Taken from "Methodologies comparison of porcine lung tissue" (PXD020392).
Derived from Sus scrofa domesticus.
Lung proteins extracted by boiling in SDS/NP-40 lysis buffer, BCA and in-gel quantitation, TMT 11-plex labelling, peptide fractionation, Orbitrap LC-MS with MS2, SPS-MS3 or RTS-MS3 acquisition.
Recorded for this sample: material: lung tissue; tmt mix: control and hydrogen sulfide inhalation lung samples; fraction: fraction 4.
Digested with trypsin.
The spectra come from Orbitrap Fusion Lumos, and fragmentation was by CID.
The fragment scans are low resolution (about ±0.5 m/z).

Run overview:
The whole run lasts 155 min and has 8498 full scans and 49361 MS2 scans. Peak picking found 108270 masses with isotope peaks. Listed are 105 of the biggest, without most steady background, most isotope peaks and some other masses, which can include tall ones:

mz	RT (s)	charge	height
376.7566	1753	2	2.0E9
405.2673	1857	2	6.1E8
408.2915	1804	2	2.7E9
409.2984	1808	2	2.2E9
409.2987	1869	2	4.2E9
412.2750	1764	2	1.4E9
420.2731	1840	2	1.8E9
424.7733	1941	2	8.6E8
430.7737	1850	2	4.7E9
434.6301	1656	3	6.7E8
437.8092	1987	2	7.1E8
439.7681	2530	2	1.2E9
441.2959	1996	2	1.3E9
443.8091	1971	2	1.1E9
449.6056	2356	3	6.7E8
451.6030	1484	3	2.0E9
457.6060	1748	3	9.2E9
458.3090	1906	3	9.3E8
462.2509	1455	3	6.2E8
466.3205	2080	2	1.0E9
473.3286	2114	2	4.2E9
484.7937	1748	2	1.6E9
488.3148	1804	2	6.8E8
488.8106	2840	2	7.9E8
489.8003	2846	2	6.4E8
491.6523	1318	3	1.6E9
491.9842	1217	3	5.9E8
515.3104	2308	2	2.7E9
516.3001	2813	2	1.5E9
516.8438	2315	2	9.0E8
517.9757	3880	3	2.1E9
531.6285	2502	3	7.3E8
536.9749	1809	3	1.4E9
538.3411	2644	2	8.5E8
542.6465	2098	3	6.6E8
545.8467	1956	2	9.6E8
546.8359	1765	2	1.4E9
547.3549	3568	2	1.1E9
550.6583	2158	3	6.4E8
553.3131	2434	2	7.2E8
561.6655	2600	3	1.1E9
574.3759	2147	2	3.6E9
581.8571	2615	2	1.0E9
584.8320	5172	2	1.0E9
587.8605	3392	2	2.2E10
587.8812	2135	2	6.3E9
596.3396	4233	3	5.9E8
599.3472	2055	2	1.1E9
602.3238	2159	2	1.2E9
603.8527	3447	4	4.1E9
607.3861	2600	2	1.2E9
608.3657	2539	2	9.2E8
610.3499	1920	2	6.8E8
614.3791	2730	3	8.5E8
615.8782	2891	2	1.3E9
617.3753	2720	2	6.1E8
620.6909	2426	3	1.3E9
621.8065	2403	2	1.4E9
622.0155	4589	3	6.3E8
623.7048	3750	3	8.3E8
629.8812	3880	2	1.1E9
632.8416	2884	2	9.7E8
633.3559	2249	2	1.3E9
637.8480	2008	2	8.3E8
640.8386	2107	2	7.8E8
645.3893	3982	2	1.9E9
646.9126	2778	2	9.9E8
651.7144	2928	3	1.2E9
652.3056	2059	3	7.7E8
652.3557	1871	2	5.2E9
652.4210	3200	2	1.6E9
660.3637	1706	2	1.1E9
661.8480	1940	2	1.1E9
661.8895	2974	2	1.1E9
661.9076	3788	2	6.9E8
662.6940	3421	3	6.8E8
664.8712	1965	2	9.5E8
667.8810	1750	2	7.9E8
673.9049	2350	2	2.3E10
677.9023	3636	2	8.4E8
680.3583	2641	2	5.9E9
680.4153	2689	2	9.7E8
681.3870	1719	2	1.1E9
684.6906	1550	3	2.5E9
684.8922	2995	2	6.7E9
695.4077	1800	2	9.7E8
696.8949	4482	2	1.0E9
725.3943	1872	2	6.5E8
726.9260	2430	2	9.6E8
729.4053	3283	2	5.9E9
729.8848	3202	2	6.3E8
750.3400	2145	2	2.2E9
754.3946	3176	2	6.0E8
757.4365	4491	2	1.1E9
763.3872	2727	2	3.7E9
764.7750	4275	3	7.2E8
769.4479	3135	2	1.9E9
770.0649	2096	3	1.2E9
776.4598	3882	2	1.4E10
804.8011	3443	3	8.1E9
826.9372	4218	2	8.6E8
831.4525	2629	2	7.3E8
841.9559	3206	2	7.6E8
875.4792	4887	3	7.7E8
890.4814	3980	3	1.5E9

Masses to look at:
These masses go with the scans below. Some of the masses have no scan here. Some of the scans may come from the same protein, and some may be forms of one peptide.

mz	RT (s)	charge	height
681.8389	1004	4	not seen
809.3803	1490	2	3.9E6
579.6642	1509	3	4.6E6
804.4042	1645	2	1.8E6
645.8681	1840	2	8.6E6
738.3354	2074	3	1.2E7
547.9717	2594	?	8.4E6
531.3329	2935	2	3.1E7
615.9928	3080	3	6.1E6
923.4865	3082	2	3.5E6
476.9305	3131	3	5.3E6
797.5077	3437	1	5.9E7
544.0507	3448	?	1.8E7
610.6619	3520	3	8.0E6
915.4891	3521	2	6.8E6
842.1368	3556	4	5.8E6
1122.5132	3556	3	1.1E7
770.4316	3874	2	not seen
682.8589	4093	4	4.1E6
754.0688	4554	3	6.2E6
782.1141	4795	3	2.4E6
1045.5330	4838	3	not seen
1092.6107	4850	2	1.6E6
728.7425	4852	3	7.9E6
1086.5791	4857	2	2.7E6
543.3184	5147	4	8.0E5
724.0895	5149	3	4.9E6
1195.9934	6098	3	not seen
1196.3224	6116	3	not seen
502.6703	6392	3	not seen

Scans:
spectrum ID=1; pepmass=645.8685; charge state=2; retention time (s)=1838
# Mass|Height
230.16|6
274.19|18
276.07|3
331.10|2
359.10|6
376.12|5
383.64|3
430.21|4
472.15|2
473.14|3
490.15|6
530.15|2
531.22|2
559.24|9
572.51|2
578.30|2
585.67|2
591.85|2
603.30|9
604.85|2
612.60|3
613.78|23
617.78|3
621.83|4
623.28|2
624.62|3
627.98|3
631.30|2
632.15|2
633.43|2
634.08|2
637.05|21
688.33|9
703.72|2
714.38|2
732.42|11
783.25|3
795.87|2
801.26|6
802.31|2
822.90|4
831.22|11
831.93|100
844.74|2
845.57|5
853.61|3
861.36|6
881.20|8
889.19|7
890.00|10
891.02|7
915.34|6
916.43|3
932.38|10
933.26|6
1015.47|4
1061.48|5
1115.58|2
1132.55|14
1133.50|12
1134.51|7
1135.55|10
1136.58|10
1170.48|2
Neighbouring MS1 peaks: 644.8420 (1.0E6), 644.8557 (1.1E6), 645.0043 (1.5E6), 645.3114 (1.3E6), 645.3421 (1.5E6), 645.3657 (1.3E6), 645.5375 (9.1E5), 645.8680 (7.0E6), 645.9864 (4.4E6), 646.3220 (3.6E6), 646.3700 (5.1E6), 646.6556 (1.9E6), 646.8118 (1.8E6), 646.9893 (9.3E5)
Shortlist:
1. (tmt)-EAEELNK(tmt) [0.50]
2. (tmt)-EAEEINK(tmt) [0.50]
These differ only by I and L, which have the same mass.
Source protein: Guanylate binding protein 7 (GBP7, A0A0B8S081)
Fragment matches (best match): 331.10 -> a1, 376.12 -> y1, 430.21 -> b2, 472.15 -> y2-H2O, 473.14 -> y2-NH3, 490.15 -> y2, 531.22 -> a3, 559.24 -> b3, 603.30 -> y3, 637.05 -> precursor-H2O++, 688.33 -> b4, 714.38 -> y4-H2O, 732.42 -> y4, 783.25 -> b5-H2O, 801.26 -> b5, 802.31 -> b5 isotope, 861.36 -> y5, 915.34 -> b6, 916.43 -> b6 isotope, 932.38 -> y6, 933.26 -> y6 isotope

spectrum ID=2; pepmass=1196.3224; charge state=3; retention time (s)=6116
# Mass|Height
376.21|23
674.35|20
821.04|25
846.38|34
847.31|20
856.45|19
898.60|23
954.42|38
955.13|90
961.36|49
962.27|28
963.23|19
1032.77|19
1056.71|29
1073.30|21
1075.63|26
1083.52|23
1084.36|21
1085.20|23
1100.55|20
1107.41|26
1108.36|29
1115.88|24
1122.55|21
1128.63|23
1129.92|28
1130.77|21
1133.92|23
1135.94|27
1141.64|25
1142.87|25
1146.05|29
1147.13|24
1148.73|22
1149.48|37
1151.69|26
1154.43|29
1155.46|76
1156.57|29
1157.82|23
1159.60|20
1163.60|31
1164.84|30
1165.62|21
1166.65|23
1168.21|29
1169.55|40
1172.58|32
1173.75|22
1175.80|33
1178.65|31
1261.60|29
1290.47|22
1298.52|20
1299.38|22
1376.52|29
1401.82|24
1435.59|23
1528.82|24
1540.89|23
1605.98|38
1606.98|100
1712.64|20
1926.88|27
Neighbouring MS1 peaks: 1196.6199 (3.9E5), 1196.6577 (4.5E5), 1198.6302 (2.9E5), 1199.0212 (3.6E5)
Shortlist:
1. (tmt)-NALLQSNLSQTQLATIWTLADIDGDGQLK(tmt) picked at isotope +1 [0.90]
Source protein: Intersectin 2 (A0A8D1IB02)
Fragment matches: 376.21 -> y1, 674.35 -> y4, 846.38 -> y6, 847.31 -> y6 isotope, 856.45 -> b6 or b14++, 954.42 -> b16-H2O++, 961.36 -> y7, 962.27 -> y7 isotope, 1056.71 -> b17++, 1083.52 -> b8, 1085.20 -> y18-H2O++, 1107.41 -> b18++, 1163.60 -> b19++, 1172.58 -> y9-NH3, 1173.75 -> y9-NH3 isotope, 1605.98 -> b28++

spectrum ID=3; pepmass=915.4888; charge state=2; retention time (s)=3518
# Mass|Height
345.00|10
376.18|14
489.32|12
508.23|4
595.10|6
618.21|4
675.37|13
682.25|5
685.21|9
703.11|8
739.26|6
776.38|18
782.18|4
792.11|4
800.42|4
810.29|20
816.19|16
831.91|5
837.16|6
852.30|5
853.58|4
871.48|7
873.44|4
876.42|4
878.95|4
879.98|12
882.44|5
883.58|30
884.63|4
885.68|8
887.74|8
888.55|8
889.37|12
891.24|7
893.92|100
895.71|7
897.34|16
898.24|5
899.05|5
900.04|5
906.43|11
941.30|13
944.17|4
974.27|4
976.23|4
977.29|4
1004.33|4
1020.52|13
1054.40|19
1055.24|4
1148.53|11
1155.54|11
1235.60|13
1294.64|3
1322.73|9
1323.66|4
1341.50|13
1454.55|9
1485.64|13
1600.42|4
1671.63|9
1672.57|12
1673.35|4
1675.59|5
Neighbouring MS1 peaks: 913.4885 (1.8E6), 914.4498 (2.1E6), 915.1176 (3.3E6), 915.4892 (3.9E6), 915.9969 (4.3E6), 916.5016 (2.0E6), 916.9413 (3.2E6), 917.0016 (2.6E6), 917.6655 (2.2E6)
Shortlist:
1. (tmt)-DYSSGAMLTGELK(tmt) [0.99]
Source protein: Tryptophan--tRNA ligase, cytoplasmic (A0A8D0URJ8)
Fragment matches: 345.00 -> b1, 376.18 -> y1, 489.32 -> y2, 508.23 -> b2, 595.10 -> b3, 675.37 -> y4, 682.25 -> b4, 739.26 -> b5, 776.38 -> y5, 810.29 -> b6, 871.48 -> y6-H2O, 889.37 -> y6, 906.43 -> precursor-H2O++, 941.30 -> b7, 1020.52 -> y7, 1054.40 -> b8, 1055.24 -> b8 isotope, 1148.53 -> y9, 1155.54 -> b9, 1235.60 -> y10, 1322.73 -> y11, 1341.50 -> b11, 1454.55 -> b12, 1485.64 -> y12

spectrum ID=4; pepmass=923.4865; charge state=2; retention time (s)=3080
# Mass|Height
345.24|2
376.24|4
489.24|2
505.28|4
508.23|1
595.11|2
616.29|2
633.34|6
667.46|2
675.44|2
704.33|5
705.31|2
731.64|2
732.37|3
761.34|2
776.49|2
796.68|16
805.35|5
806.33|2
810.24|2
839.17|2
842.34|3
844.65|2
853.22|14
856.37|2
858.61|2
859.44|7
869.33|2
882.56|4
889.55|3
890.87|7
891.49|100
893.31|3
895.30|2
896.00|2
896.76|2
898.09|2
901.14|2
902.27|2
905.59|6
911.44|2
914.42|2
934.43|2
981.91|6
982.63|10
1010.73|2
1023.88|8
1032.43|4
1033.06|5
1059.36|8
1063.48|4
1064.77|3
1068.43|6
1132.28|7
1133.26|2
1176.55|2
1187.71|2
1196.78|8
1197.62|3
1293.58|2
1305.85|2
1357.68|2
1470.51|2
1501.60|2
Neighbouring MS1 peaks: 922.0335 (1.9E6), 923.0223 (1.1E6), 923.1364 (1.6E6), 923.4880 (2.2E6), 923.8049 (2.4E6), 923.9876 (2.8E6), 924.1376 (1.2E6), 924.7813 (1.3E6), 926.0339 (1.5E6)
Compared with scan 3, the neutral mass is about 16.00 Da heavier. Recurring here: that scan's b6, y1, y4, y5 and y6. Moved by the same mass: that scan's b12 to 1470.51.
Shortlist:
1. (tmt)-DYSSGAM(ox)LTGELK(tmt) [0.90]
Source protein: Tryptophan--tRNA ligase, cytoplasmic (A0A8D0URJ8)
Fragment matches: 376.24 -> y1, 675.44 -> y4, 776.49 -> y5, 810.24 -> b6, 889.55 -> y6, 914.42 -> precursor-H2O++, 1470.51 -> b12

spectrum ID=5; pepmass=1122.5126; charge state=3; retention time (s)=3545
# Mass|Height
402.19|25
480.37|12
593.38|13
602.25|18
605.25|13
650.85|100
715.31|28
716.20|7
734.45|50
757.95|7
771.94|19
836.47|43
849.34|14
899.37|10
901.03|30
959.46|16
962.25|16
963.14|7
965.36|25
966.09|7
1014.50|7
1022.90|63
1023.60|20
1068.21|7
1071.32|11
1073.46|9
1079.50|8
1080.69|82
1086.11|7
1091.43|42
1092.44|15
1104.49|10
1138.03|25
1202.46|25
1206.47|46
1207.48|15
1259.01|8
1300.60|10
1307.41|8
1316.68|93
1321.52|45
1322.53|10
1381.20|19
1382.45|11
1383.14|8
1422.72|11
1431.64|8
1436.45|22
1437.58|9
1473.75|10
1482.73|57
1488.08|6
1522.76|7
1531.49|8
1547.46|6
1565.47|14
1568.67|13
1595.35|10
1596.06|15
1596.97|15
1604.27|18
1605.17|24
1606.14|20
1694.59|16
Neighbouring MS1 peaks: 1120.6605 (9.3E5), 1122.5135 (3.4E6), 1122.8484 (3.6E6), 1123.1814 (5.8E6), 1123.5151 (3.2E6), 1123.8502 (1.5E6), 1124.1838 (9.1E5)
Shortlist:
1. (tmt)-GDAEK(tmt)PEDELEEEDDDELDETLSER [0.99]
Source protein: Mitochondrial import receptor subunit TOM22 homolog (A0A8D1QHQ9)
Fragment matches: 402.19 -> b2, 480.37 -> b5++, 593.38 -> b7++, 602.25 -> b4, 605.25 -> y5, 650.85 -> b8++, 715.31 -> b9++, 734.45 -> y6, 771.94 -> b10++, 836.47 -> b11++, 849.34 -> y7, 901.03 -> b12++, 959.46 -> b5, 965.36 -> b13++ or y22+++, 1022.90 -> b14++, 1073.46 -> y9-H2O, 1080.69 -> b15++, 1091.43 -> y9, 1092.44 -> y9 isotope, 1138.03 -> b16++, 1202.46 -> b17++, 1206.47 -> y10, 1207.48 -> y10 isotope, 1259.01 -> b18++, 1300.60 -> b8, 1307.41 -> b19-H2O++, 1316.68 -> b19++, 1321.52 -> y11, 1322.53 -> y11 isotope, 1381.20 -> b20++, 1422.72 -> b21-H2O++, 1431.64 -> b21++, 1436.45 -> y12, 1437.58 -> y12 isotope, 1473.75 -> y23-H2O++, 1482.73 -> y23++, 1488.08 -> b22++, 1522.76 -> b23-H2O++, 1565.47 -> y13, 1596.06 -> b24++, 1694.59 -> y14

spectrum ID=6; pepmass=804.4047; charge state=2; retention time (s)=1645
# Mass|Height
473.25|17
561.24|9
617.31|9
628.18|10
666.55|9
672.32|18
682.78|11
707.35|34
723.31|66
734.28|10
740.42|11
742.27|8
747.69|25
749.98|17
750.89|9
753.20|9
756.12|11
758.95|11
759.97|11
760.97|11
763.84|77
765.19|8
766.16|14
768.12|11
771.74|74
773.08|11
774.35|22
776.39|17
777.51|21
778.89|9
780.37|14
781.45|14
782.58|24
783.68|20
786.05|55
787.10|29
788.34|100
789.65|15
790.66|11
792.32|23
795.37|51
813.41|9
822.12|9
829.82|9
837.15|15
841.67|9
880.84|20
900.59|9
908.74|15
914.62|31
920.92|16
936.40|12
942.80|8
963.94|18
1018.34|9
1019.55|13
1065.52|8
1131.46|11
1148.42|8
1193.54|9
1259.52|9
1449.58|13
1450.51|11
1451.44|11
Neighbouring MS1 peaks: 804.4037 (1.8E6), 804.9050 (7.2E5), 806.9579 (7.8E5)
Shortlist:
1. (tmt)-GQQEVSC(cam)LQSSR [0.99]
Source protein: Uncharacterized protein (A0A8D0MD57)
Fragment matches: 672.32 -> b4, 753.20 -> b5-H2O, 795.37 -> precursor-H2O++, 837.15 -> y7, 936.40 -> y8, 1018.34 -> b7, 1065.52 -> y9, 1131.46 -> b8, 1193.54 -> y10, 1259.52 -> b9

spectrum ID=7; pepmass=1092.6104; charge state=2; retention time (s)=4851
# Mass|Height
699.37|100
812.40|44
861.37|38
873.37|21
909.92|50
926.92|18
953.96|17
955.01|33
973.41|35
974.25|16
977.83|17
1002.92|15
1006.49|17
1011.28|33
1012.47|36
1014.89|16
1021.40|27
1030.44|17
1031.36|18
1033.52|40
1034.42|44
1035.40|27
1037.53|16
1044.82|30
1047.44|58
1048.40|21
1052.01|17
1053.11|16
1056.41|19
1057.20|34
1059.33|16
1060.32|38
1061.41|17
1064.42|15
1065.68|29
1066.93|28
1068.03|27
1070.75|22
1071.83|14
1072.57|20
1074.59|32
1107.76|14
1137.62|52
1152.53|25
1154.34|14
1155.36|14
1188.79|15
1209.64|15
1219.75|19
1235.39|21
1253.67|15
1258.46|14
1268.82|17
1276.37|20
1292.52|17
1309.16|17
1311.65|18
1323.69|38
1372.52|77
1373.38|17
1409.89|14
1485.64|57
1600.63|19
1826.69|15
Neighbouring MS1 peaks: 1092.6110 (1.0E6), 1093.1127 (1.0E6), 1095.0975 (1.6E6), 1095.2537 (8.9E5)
Shortlist:
1. (tmt)-QLLDLPLDADLENEK(tmt) [0.99]
Source protein: Centromere/kinetochore protein zw10 homolog (ZW10, F1SM67)
Fragment matches: 699.37 -> b4, 812.40 -> b5, 861.37 -> y5, 1030.44 -> y7-NH3, 1047.44 -> y7, 1048.40 -> y7 isotope, 1137.62 -> b8, 1323.69 -> b10, 1372.52 -> y10, 1373.38 -> y10 isotope, 1485.64 -> y11, 1600.63 -> y12

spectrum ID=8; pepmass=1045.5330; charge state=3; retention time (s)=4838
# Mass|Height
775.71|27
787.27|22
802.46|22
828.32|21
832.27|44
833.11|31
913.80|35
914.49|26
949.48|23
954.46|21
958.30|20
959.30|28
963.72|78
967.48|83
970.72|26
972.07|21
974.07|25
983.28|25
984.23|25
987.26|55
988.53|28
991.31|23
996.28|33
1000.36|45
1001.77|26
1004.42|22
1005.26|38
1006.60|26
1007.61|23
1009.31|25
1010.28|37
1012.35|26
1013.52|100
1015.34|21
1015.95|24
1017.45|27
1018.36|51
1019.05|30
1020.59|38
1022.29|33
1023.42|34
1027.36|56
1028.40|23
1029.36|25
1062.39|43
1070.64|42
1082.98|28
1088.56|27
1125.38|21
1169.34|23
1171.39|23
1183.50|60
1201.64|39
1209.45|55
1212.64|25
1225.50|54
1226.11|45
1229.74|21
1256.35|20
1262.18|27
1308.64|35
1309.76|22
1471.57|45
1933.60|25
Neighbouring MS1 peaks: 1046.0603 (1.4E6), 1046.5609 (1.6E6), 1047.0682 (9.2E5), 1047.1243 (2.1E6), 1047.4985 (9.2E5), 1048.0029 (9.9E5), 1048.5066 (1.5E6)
Shortlist:
1. (tmt)-TLDEVTVTIPHDIYVFGTQENSVGDR [0.90]
Source protein: Phosphatidylinositol 3,4,5-trisphosphate 5-phosphatase 2 (INPPL1, D7PF45)
Fragment matches: 787.27 -> b5, 832.27 -> b13++, 913.80 -> b14++, 954.46 -> b15-H2O++, 963.72 -> b15++, 967.48 -> y17++, 1005.26 -> y9, 1062.39 -> y10, 1088.56 -> b8, 1201.64 -> b9, 1209.45 -> y11, 1308.64 -> y12, 1309.76 -> y12 isotope, 1471.57 -> y13

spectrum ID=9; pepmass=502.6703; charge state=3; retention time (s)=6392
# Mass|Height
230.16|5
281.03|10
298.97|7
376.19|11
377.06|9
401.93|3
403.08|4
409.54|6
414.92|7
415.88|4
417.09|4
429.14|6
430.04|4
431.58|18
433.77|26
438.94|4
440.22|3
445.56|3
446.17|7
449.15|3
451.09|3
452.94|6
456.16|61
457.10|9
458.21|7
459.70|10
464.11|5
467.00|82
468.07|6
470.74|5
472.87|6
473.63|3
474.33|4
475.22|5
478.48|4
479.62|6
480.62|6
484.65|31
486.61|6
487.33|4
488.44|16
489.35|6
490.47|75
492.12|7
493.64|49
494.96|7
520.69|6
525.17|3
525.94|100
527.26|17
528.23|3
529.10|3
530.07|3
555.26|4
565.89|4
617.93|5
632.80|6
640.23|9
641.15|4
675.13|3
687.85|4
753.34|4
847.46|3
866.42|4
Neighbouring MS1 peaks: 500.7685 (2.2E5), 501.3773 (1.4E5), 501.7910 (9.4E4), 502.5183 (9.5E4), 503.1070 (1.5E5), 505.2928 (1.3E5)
Shortlist:
1. (tmt)-LLLALLLAPSPR [0.90]
Source protein: Modulator of non-genomic activity of estrogen receptor (A0A8D0Y119)
Fragment matches: 433.77 -> y8++ or b6++, 456.16 -> y4, 457.10 -> y4 isotope, 490.47 -> b7++, 525.94 -> y10++ or b8++, 527.26 -> y5, 528.23 -> y5 isotope, 640.23 -> y6 or b4

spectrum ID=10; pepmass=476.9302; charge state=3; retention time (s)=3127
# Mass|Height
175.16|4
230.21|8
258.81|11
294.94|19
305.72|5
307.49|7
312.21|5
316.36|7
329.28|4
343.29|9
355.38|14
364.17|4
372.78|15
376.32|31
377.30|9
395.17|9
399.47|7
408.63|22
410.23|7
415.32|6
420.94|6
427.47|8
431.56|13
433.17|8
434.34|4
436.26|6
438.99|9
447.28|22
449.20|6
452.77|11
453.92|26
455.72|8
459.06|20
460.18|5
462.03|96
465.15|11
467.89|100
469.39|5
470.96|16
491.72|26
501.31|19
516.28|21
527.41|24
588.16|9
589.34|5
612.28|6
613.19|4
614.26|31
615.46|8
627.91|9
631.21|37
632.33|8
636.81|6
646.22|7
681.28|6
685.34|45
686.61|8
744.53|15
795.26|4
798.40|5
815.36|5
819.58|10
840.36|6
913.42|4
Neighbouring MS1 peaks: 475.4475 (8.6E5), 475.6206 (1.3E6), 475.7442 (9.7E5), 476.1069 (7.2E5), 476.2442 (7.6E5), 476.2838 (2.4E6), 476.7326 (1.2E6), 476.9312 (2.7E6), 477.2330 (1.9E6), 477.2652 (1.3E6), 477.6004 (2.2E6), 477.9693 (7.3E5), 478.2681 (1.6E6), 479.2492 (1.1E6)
Shortlist:
1. (tmt)-DGVLALDGFHR [0.99]
Source protein: Protein unc-13 homolog D (A0A4X1V0E8)
Fragment matches: 175.16 -> y1, 230.21 -> y3++, 258.81 -> y4++, 312.21 -> y2, 316.36 -> y5++, 343.29 -> b5++ or y9+++, 372.78 -> y6++, 408.63 -> y7++, 459.06 -> y3, 460.18 -> y3 isotope, 465.15 -> y8++, 470.96 -> precursor-H2O+++, 501.31 -> b3, 516.28 -> y4, 614.26 -> b4, 615.46 -> b4 isotope, 627.91 -> b10++, 631.21 -> y5, 632.33 -> y5 isotope, 685.34 -> b5, 798.40 -> b6, 815.36 -> y7, 913.42 -> b7

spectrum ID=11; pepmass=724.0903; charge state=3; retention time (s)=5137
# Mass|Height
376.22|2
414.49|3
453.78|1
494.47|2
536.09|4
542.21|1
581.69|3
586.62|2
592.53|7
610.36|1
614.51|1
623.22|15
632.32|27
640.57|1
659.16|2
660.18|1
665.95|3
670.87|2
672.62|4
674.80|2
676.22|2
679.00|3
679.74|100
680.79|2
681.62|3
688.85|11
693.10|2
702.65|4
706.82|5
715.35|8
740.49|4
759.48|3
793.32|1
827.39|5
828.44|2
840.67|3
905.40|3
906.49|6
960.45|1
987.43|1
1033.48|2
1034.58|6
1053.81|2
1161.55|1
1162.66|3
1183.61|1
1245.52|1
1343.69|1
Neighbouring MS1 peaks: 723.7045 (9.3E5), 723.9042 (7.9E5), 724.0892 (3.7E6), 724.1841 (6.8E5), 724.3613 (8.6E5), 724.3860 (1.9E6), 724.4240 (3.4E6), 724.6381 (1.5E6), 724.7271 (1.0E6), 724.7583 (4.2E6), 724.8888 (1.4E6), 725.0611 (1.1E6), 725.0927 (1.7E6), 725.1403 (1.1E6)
Shortlist:
1. (tmt)-TVVEALDILC(cam)PSGPIK(tmt) [0.90]
Source protein: Beta-galactosidase (GLB1, A0A0B8S080)
Fragment matches: 414.49 -> y6++, 494.47 -> y7++, 536.09 -> b8++, 592.53 -> b9++, 672.62 -> b10++, 827.39 -> y6, 828.44 -> y6 isotope

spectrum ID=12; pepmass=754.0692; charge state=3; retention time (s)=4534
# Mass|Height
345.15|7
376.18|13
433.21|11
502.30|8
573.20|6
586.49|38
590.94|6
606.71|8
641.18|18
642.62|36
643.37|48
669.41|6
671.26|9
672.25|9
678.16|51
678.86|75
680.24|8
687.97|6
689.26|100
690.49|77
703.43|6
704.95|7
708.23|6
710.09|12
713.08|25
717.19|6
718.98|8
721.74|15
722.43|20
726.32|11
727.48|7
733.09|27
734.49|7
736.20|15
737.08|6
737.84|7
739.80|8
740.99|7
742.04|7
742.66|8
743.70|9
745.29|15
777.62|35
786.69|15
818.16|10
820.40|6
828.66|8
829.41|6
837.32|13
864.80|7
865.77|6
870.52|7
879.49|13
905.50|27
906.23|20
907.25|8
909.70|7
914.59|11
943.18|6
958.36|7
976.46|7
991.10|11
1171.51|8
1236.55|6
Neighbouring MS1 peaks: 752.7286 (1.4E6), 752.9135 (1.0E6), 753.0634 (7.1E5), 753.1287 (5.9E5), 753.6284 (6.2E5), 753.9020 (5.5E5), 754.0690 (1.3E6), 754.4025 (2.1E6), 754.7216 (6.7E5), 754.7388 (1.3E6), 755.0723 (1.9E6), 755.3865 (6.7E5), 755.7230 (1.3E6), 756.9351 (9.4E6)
Shortlist:
1. (tmt)-AIEEELQEIASEPTDK(tmt) [0.99]
Source protein: Matrilin-2 (MATN2, A0A287AXD3)
Fragment matches: 345.15 -> y4++, 376.18 -> y1, 586.49 -> b8++, 642.62 -> b9++, 669.41 -> b10-H2O++, 678.86 -> b10++, 689.26 -> y4, 713.08 -> b11-H2O++, 777.62 -> b12-H2O++, 786.69 -> b12++, 905.50 -> y6, 914.59 -> b6, 943.18 -> b15++, 976.46 -> y7, 1171.51 -> b8

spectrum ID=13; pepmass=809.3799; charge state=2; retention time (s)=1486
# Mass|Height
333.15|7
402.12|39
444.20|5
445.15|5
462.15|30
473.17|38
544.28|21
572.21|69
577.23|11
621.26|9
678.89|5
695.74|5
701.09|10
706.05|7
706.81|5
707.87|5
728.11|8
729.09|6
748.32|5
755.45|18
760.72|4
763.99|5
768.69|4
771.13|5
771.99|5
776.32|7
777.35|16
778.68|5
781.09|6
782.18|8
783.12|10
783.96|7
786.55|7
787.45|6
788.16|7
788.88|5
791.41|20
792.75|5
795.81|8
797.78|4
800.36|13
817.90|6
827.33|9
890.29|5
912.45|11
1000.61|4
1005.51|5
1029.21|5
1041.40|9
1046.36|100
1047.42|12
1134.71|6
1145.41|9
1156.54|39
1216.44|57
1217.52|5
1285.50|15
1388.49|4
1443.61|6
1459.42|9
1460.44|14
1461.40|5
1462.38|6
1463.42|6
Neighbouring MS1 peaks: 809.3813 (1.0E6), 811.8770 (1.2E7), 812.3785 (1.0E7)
Shortlist:
1. (tmt)-GDAVPNEEDESAR [0.99]
Source protein: Uncharacterized protein (A0A8D0MD57)
Fragment matches: 333.15 -> y3, 402.12 -> b2, 444.20 -> y4-H2O, 462.15 -> y4, 473.17 -> b3, 544.28 -> a4, 572.21 -> b4, 577.23 -> y5, 755.45 -> a6, 800.36 -> precursor-H2O++, 912.45 -> b7, 1041.40 -> b8, 1046.36 -> y9, 1047.42 -> y9 isotope, 1145.41 -> y10, 1156.54 -> b9, 1216.44 -> y11, 1217.52 -> y11 isotope, 1285.50 -> b10, 1443.61 -> b12

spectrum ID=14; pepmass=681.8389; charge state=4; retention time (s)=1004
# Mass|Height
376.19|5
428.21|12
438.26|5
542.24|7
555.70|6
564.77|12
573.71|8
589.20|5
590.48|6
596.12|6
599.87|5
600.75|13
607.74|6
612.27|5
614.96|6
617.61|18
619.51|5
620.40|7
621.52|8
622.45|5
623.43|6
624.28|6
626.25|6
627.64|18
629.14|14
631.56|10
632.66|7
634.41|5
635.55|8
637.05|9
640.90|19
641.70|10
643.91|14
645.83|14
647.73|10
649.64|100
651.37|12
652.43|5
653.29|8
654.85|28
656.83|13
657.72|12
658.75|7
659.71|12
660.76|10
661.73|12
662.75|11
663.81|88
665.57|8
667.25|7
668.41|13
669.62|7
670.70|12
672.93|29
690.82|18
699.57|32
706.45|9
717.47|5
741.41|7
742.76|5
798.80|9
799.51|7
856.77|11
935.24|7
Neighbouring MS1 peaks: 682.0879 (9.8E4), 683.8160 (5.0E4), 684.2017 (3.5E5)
Shortlist:
1. (tmt)-NSASHEGSEGQGNGQVQESHVK(tmt) [0.90]
Source protein: Acireductone dioxygenase (RNASEH1, A0A8D1NY87)
Fragment matches: 376.19 -> y1, 428.21 -> b6++, 564.77 -> b9++, 589.20 -> b4, 612.27 -> y3, 699.57 -> y4, 706.45 -> y11++, 798.80 -> y13++

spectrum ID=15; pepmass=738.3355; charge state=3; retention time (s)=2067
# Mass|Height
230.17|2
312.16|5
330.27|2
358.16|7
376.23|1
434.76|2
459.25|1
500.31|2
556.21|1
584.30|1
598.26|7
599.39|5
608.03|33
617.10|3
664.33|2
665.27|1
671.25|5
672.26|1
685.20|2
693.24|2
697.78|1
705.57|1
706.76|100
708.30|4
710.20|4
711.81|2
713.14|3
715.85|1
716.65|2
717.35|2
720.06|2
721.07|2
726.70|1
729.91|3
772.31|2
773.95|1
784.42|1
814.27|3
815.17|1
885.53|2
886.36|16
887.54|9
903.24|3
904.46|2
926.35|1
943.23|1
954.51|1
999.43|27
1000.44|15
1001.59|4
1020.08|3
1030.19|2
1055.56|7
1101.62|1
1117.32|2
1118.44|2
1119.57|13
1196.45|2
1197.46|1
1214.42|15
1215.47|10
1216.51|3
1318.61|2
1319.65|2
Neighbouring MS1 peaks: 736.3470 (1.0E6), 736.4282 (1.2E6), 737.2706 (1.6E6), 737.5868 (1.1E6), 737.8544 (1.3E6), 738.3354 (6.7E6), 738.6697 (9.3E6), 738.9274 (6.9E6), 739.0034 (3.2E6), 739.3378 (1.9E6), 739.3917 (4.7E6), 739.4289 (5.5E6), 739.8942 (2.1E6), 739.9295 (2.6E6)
Shortlist:
1. (tmt)-YYDSQIPSSETDGGGDHR [0.99]
Source protein: Interleukin-33 (IL33, A0A8D1XME2)
Fragment matches: 312.16 -> y2, 598.26 -> y6, 608.03 -> y12++, 664.33 -> y13++, 671.25 -> b3, 672.26 -> b3 isotope, 713.14 -> y7, 814.27 -> y8, 815.17 -> y8 isotope, 886.36 -> b5, 887.54 -> b5 isotope, 999.43 -> b6, 1000.44 -> b6 isotope, 1020.08 -> b17++, 1214.42 -> y12, 1215.47 -> y12 isotope

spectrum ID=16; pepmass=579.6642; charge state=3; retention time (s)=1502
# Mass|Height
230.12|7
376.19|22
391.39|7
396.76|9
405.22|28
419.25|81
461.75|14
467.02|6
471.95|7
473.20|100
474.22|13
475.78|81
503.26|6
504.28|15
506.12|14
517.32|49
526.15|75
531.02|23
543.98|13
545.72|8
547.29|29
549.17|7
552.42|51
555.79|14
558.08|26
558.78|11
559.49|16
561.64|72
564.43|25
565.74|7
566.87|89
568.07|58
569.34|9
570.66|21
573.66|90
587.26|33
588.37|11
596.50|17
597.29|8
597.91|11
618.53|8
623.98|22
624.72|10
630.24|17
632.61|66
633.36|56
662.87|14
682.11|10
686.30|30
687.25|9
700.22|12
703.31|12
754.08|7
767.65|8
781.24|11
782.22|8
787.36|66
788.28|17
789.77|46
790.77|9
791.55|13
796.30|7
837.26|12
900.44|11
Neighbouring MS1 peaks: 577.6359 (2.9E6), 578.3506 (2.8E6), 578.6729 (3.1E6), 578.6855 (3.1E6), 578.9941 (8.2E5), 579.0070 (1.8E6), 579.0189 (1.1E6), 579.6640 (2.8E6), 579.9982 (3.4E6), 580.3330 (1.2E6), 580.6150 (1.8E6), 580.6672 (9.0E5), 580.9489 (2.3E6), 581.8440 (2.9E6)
Shortlist:
1. (tmt)-NQNNHLTVNPK(tmt) [0.99]
Source protein: Guanylate binding protein 7 (GBP7, A0A0B8S081)
Fragment matches: 376.19 -> y1, 419.25 -> b5++, 473.20 -> y2, 474.22 -> y2 isotope, 475.78 -> b6++, 517.32 -> b7-H2O++, 526.15 -> b7++, 566.87 -> b8-H2O++, 573.66 -> precursor-H2O+++, 587.26 -> y3, 588.37 -> y3 isotope, 632.61 -> b9++, 633.36 -> y9++, 686.30 -> y4, 687.25 -> y4 isotope, 700.22 -> b4, 787.36 -> y5, 788.28 -> y5 isotope, 837.26 -> b5, 900.44 -> y6

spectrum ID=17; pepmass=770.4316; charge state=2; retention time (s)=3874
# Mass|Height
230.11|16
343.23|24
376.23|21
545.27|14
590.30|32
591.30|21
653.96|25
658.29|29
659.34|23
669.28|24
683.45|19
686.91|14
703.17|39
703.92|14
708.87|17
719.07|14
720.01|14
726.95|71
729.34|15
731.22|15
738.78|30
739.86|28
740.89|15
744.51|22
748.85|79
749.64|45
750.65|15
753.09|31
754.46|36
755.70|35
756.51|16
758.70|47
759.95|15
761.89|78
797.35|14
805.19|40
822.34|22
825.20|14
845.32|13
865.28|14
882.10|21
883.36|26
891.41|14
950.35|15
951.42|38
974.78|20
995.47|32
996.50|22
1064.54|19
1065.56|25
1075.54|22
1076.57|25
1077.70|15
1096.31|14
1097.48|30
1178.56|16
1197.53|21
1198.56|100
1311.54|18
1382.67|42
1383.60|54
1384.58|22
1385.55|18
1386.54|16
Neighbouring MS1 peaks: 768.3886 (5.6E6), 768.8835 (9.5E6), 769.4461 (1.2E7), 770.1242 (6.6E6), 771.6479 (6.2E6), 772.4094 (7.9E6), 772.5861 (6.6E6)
Shortlist:
1. (tmt)-LTTLYENLSTR [0.90]
Source protein: Serine/threonine-protein kinase MRCK alpha (CDC42BPA, A0A4X1TA48)
Fragment matches: 343.23 -> b1, 545.27 -> b3, 590.30 -> y5, 658.29 -> b4, 761.89 -> precursor-H2O++, 865.28 -> y7-NH3, 950.35 -> b6, 995.47 -> y8, 996.50 -> y8 isotope, 1064.54 -> b7, 1096.31 -> y9, 1197.53 -> y10

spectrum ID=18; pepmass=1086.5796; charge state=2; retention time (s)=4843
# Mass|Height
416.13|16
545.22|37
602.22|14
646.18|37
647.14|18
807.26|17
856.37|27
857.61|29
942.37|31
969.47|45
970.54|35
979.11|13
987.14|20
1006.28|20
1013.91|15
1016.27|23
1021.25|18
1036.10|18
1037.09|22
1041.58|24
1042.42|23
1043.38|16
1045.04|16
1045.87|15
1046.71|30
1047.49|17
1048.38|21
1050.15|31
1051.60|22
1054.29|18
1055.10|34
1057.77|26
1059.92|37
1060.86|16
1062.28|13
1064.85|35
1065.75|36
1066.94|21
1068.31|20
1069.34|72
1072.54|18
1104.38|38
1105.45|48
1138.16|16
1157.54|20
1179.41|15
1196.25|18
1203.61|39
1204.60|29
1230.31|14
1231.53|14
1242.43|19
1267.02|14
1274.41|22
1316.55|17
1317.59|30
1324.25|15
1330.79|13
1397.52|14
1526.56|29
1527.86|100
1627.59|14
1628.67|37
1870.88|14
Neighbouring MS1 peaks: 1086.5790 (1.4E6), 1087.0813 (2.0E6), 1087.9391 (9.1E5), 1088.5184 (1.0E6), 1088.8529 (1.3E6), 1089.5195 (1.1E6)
Shortlist:
1. (tmt)-GEETPIIVGSALC(cam)ALEQR [0.90]
Source protein: Elongation factor Tu (A0A4X1UAP2)
Fragment matches: 416.13 -> b2, 545.22 -> y4 or b3, 602.22 -> y11++, 646.18 -> b4, 647.14 -> b4 isotope, 856.37 -> b6, 942.37 -> y8-H2O, 969.47 -> b7, 970.54 -> b7 isotope, 1047.49 -> y9, 1104.38 -> y10, 1203.61 -> y11, 1204.60 -> y11 isotope, 1316.55 -> y12

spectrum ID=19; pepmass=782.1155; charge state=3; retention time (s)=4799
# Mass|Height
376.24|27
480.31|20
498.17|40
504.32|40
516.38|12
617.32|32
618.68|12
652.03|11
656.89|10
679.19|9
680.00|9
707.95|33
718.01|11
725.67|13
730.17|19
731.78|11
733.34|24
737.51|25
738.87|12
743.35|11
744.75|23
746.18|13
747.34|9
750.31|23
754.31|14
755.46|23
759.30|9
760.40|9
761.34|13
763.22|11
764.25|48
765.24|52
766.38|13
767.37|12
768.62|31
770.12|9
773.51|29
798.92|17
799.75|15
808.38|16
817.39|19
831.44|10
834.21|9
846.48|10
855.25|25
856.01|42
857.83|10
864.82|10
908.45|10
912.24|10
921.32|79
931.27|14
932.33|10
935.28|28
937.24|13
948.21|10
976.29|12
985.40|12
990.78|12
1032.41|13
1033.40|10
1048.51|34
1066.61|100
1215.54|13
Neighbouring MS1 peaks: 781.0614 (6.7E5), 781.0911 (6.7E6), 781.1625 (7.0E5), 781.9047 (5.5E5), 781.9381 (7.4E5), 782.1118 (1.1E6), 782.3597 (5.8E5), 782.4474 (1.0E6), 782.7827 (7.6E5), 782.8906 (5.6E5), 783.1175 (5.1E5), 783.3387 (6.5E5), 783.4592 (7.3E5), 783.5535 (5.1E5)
Shortlist:
1. (tmt)-NMQLTNTPDLGISLLQK(tmt) [0.99]
Source protein: Intersectin 2 (A0A8D1IB02)
Fragment matches: 376.24 -> y1, 504.32 -> y2, 617.32 -> y3, 656.89 -> y10++, 679.19 -> b10++, 755.46 -> b12-H2O++ or y12-H2O++, 764.25 -> b12++ or y12++, 808.38 -> b13++, 817.39 -> b5 or y5, 921.32 -> b15++, 1032.41 -> b7, 1033.40 -> b7 isotope

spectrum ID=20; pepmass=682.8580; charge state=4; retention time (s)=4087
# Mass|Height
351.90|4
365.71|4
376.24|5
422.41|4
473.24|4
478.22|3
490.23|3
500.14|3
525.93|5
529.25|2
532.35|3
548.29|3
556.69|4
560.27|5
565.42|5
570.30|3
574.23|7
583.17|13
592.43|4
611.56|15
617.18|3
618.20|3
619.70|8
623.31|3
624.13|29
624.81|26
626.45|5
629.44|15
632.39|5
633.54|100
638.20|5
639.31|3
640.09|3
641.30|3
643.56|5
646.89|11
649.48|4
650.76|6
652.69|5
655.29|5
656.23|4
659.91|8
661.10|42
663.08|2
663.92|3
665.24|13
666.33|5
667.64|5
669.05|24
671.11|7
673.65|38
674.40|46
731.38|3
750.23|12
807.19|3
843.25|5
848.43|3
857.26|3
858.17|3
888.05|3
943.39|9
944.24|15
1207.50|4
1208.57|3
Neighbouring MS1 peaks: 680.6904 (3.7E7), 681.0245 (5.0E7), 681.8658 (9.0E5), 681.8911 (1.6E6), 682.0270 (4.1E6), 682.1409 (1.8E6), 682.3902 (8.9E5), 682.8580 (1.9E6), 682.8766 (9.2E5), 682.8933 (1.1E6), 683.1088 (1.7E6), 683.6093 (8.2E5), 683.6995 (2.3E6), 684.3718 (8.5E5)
Shortlist:
1. (tmt)-C(cam)ENPLPEQAFFVLHEQPSK(tmt) [0.85]
Source protein: Interleukin-33 (IL33, A0A8D1XME2)
Fragment matches: 376.24 -> y1, 560.27 -> y3, 629.44 -> y14+++, 633.54 -> b3, 661.10 -> y15-H2O+++, 943.39 -> y14++

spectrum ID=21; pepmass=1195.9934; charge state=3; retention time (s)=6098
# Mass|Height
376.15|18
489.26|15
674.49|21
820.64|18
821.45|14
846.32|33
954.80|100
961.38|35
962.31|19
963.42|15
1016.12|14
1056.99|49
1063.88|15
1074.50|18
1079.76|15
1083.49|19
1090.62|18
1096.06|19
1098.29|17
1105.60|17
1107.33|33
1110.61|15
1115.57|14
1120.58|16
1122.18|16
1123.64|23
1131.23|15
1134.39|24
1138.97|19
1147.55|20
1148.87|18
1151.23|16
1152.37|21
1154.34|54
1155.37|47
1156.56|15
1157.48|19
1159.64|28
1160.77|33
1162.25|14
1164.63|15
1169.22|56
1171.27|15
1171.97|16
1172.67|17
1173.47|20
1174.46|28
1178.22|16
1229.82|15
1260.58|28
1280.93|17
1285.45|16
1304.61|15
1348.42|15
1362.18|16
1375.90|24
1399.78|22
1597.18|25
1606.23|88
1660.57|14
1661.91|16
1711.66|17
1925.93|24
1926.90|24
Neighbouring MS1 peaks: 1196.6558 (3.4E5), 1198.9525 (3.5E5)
Shortlist:
1. (tmt)-NALLQSNLSQTQLATIWTLADIDGDGQLK(tmt) [0.90]
Source protein: Intersectin 2 (A0A8D1IB02)
Fragment matches: 376.15 -> y1, 489.26 -> y2, 674.49 -> y4, 846.32 -> y6, 954.80 -> b16-H2O++, 961.38 -> y7, 962.31 -> y7 isotope, 1056.99 -> b17++, 1074.50 -> y8, 1083.49 -> b8, 1098.29 -> b18-H2O++, 1107.33 -> b18++, 1260.58 -> y10, 1399.78 -> b11, 1606.23 -> b28++, 1660.57 -> y13, 1711.66 -> b14, 1925.93 -> b16, 1926.90 -> b16 isotope

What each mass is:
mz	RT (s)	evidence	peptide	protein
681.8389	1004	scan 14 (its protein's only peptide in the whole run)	(tmt)-NSASHEGSEGQGNGQVQESHVK(tmt)	RNASEH1 (rests on one peptide)
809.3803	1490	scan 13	(tmt)-GDAVPNEEDESAR	Uncharacterized protein (A0A8D0MD57)
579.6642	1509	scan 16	(tmt)-NQNNHLTVNPK(tmt)	GBP7
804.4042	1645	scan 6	(tmt)-GQQEVSC(cam)LQSSR	Uncharacterized protein (A0A8D0MD57)
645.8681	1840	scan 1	(tmt)-EAEELNK(tmt) (I or L uncertain)	GBP7
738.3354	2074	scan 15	(tmt)-YYDSQIPSSETDGGGDHR	IL33
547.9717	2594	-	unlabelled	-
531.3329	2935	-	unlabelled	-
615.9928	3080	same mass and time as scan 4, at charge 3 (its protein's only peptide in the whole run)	(tmt)-DYSSGAM(ox)LTGELK(tmt)	Tryptophan--tRNA ligase, cytoplasmic (A0A8D0URJ8) (rests on one peptide)
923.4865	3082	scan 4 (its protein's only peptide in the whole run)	(tmt)-DYSSGAM(ox)LTGELK(tmt)	Tryptophan--tRNA ligase, cytoplasmic (A0A8D0URJ8) (rests on one peptide)
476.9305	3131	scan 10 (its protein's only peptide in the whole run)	(tmt)-DGVLALDGFHR	Protein unc-13 homolog D (A0A4X1V0E8) (rests on one peptide)
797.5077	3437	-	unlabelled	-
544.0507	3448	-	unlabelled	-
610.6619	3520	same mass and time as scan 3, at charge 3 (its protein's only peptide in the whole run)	(tmt)-DYSSGAMLTGELK(tmt)	Tryptophan--tRNA ligase, cytoplasmic (A0A8D0URJ8) (rests on one peptide)
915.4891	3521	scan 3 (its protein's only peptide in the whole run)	(tmt)-DYSSGAMLTGELK(tmt)	Tryptophan--tRNA ligase, cytoplasmic (A0A8D0URJ8) (rests on one peptide)
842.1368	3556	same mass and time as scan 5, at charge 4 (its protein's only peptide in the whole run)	(tmt)-GDAEK(tmt)PEDELEEEDDDELDETLSER	Mitochondrial import receptor subunit TOM22 homolog (A0A8D1QHQ9) (rests on one peptide)
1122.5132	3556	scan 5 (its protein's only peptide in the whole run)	(tmt)-GDAEK(tmt)PEDELEEEDDDELDETLSER	Mitochondrial import receptor subunit TOM22 homolog (A0A8D1QHQ9) (rests on one peptide)
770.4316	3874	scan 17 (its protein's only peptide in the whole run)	(tmt)-LTTLYENLSTR	CDC42BPA (rests on one peptide)
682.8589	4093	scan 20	(tmt)-C(cam)ENPLPEQAFFVLHEQPSK(tmt)	IL33
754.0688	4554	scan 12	(tmt)-AIEEELQEIASEPTDK(tmt)	MATN2
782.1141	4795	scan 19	(tmt)-NMQLTNTPDLGISLLQK(tmt)	Intersectin 2 (A0A8D1IB02)
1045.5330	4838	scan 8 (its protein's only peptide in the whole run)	(tmt)-TLDEVTVTIPHDIYVFGTQENSVGDR	INPPL1 (rests on one peptide)
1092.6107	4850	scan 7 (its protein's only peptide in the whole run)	(tmt)-QLLDLPLDADLENEK(tmt)	ZW10 (rests on one peptide)
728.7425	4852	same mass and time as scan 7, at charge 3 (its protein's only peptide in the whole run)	(tmt)-QLLDLPLDADLENEK(tmt)	ZW10 (rests on one peptide)
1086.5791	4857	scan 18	(tmt)-GEETPIIVGSALC(cam)ALEQR	Elongation factor Tu (A0A4X1UAP2)
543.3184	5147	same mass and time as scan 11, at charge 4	(tmt)-TVVEALDILC(cam)PSGPIK(tmt)	GLB1
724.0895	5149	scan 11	(tmt)-TVVEALDILC(cam)PSGPIK(tmt)	GLB1
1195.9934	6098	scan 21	(tmt)-NALLQSNLSQTQLATIWTLADIDGDGQLK(tmt)	Intersectin 2 (A0A8D1IB02)
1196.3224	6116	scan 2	(tmt)-NALLQSNLSQTQLATIWTLADIDGDGQLK(tmt) picked at isotope +1	Intersectin 2 (A0A8D1IB02)
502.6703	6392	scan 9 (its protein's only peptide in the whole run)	(tmt)-LLLALLLAPSPR	Modulator of non-genomic activity of estrogen receptor (A0A8D0Y119) (rests on one peptide)

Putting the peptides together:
- Scans 1 and 16: 2 peptides of Guanylate binding protein 7 (GBP7, A0A0B8S081). These scans cover residues 16-26 and 567-573 of its 633 residues.
- Scans 2, 19 and 21: 2 peptides of Intersectin 2 (A0A8D1IB02). These scans cover residues 271-299 and 568-584 of its 1695 residues.
- Scans 6 and 13: 2 peptides of Uncharacterized protein (A0A8D0MD57). These scans cover residues 399-410 and 448-460 of its 743 residues.
- Scans 15 and 20: 2 peptides of Interleukin-33 (IL33, A0A8D1XME2). These scans cover residues 165-182 and 212-230 of its 276 residues.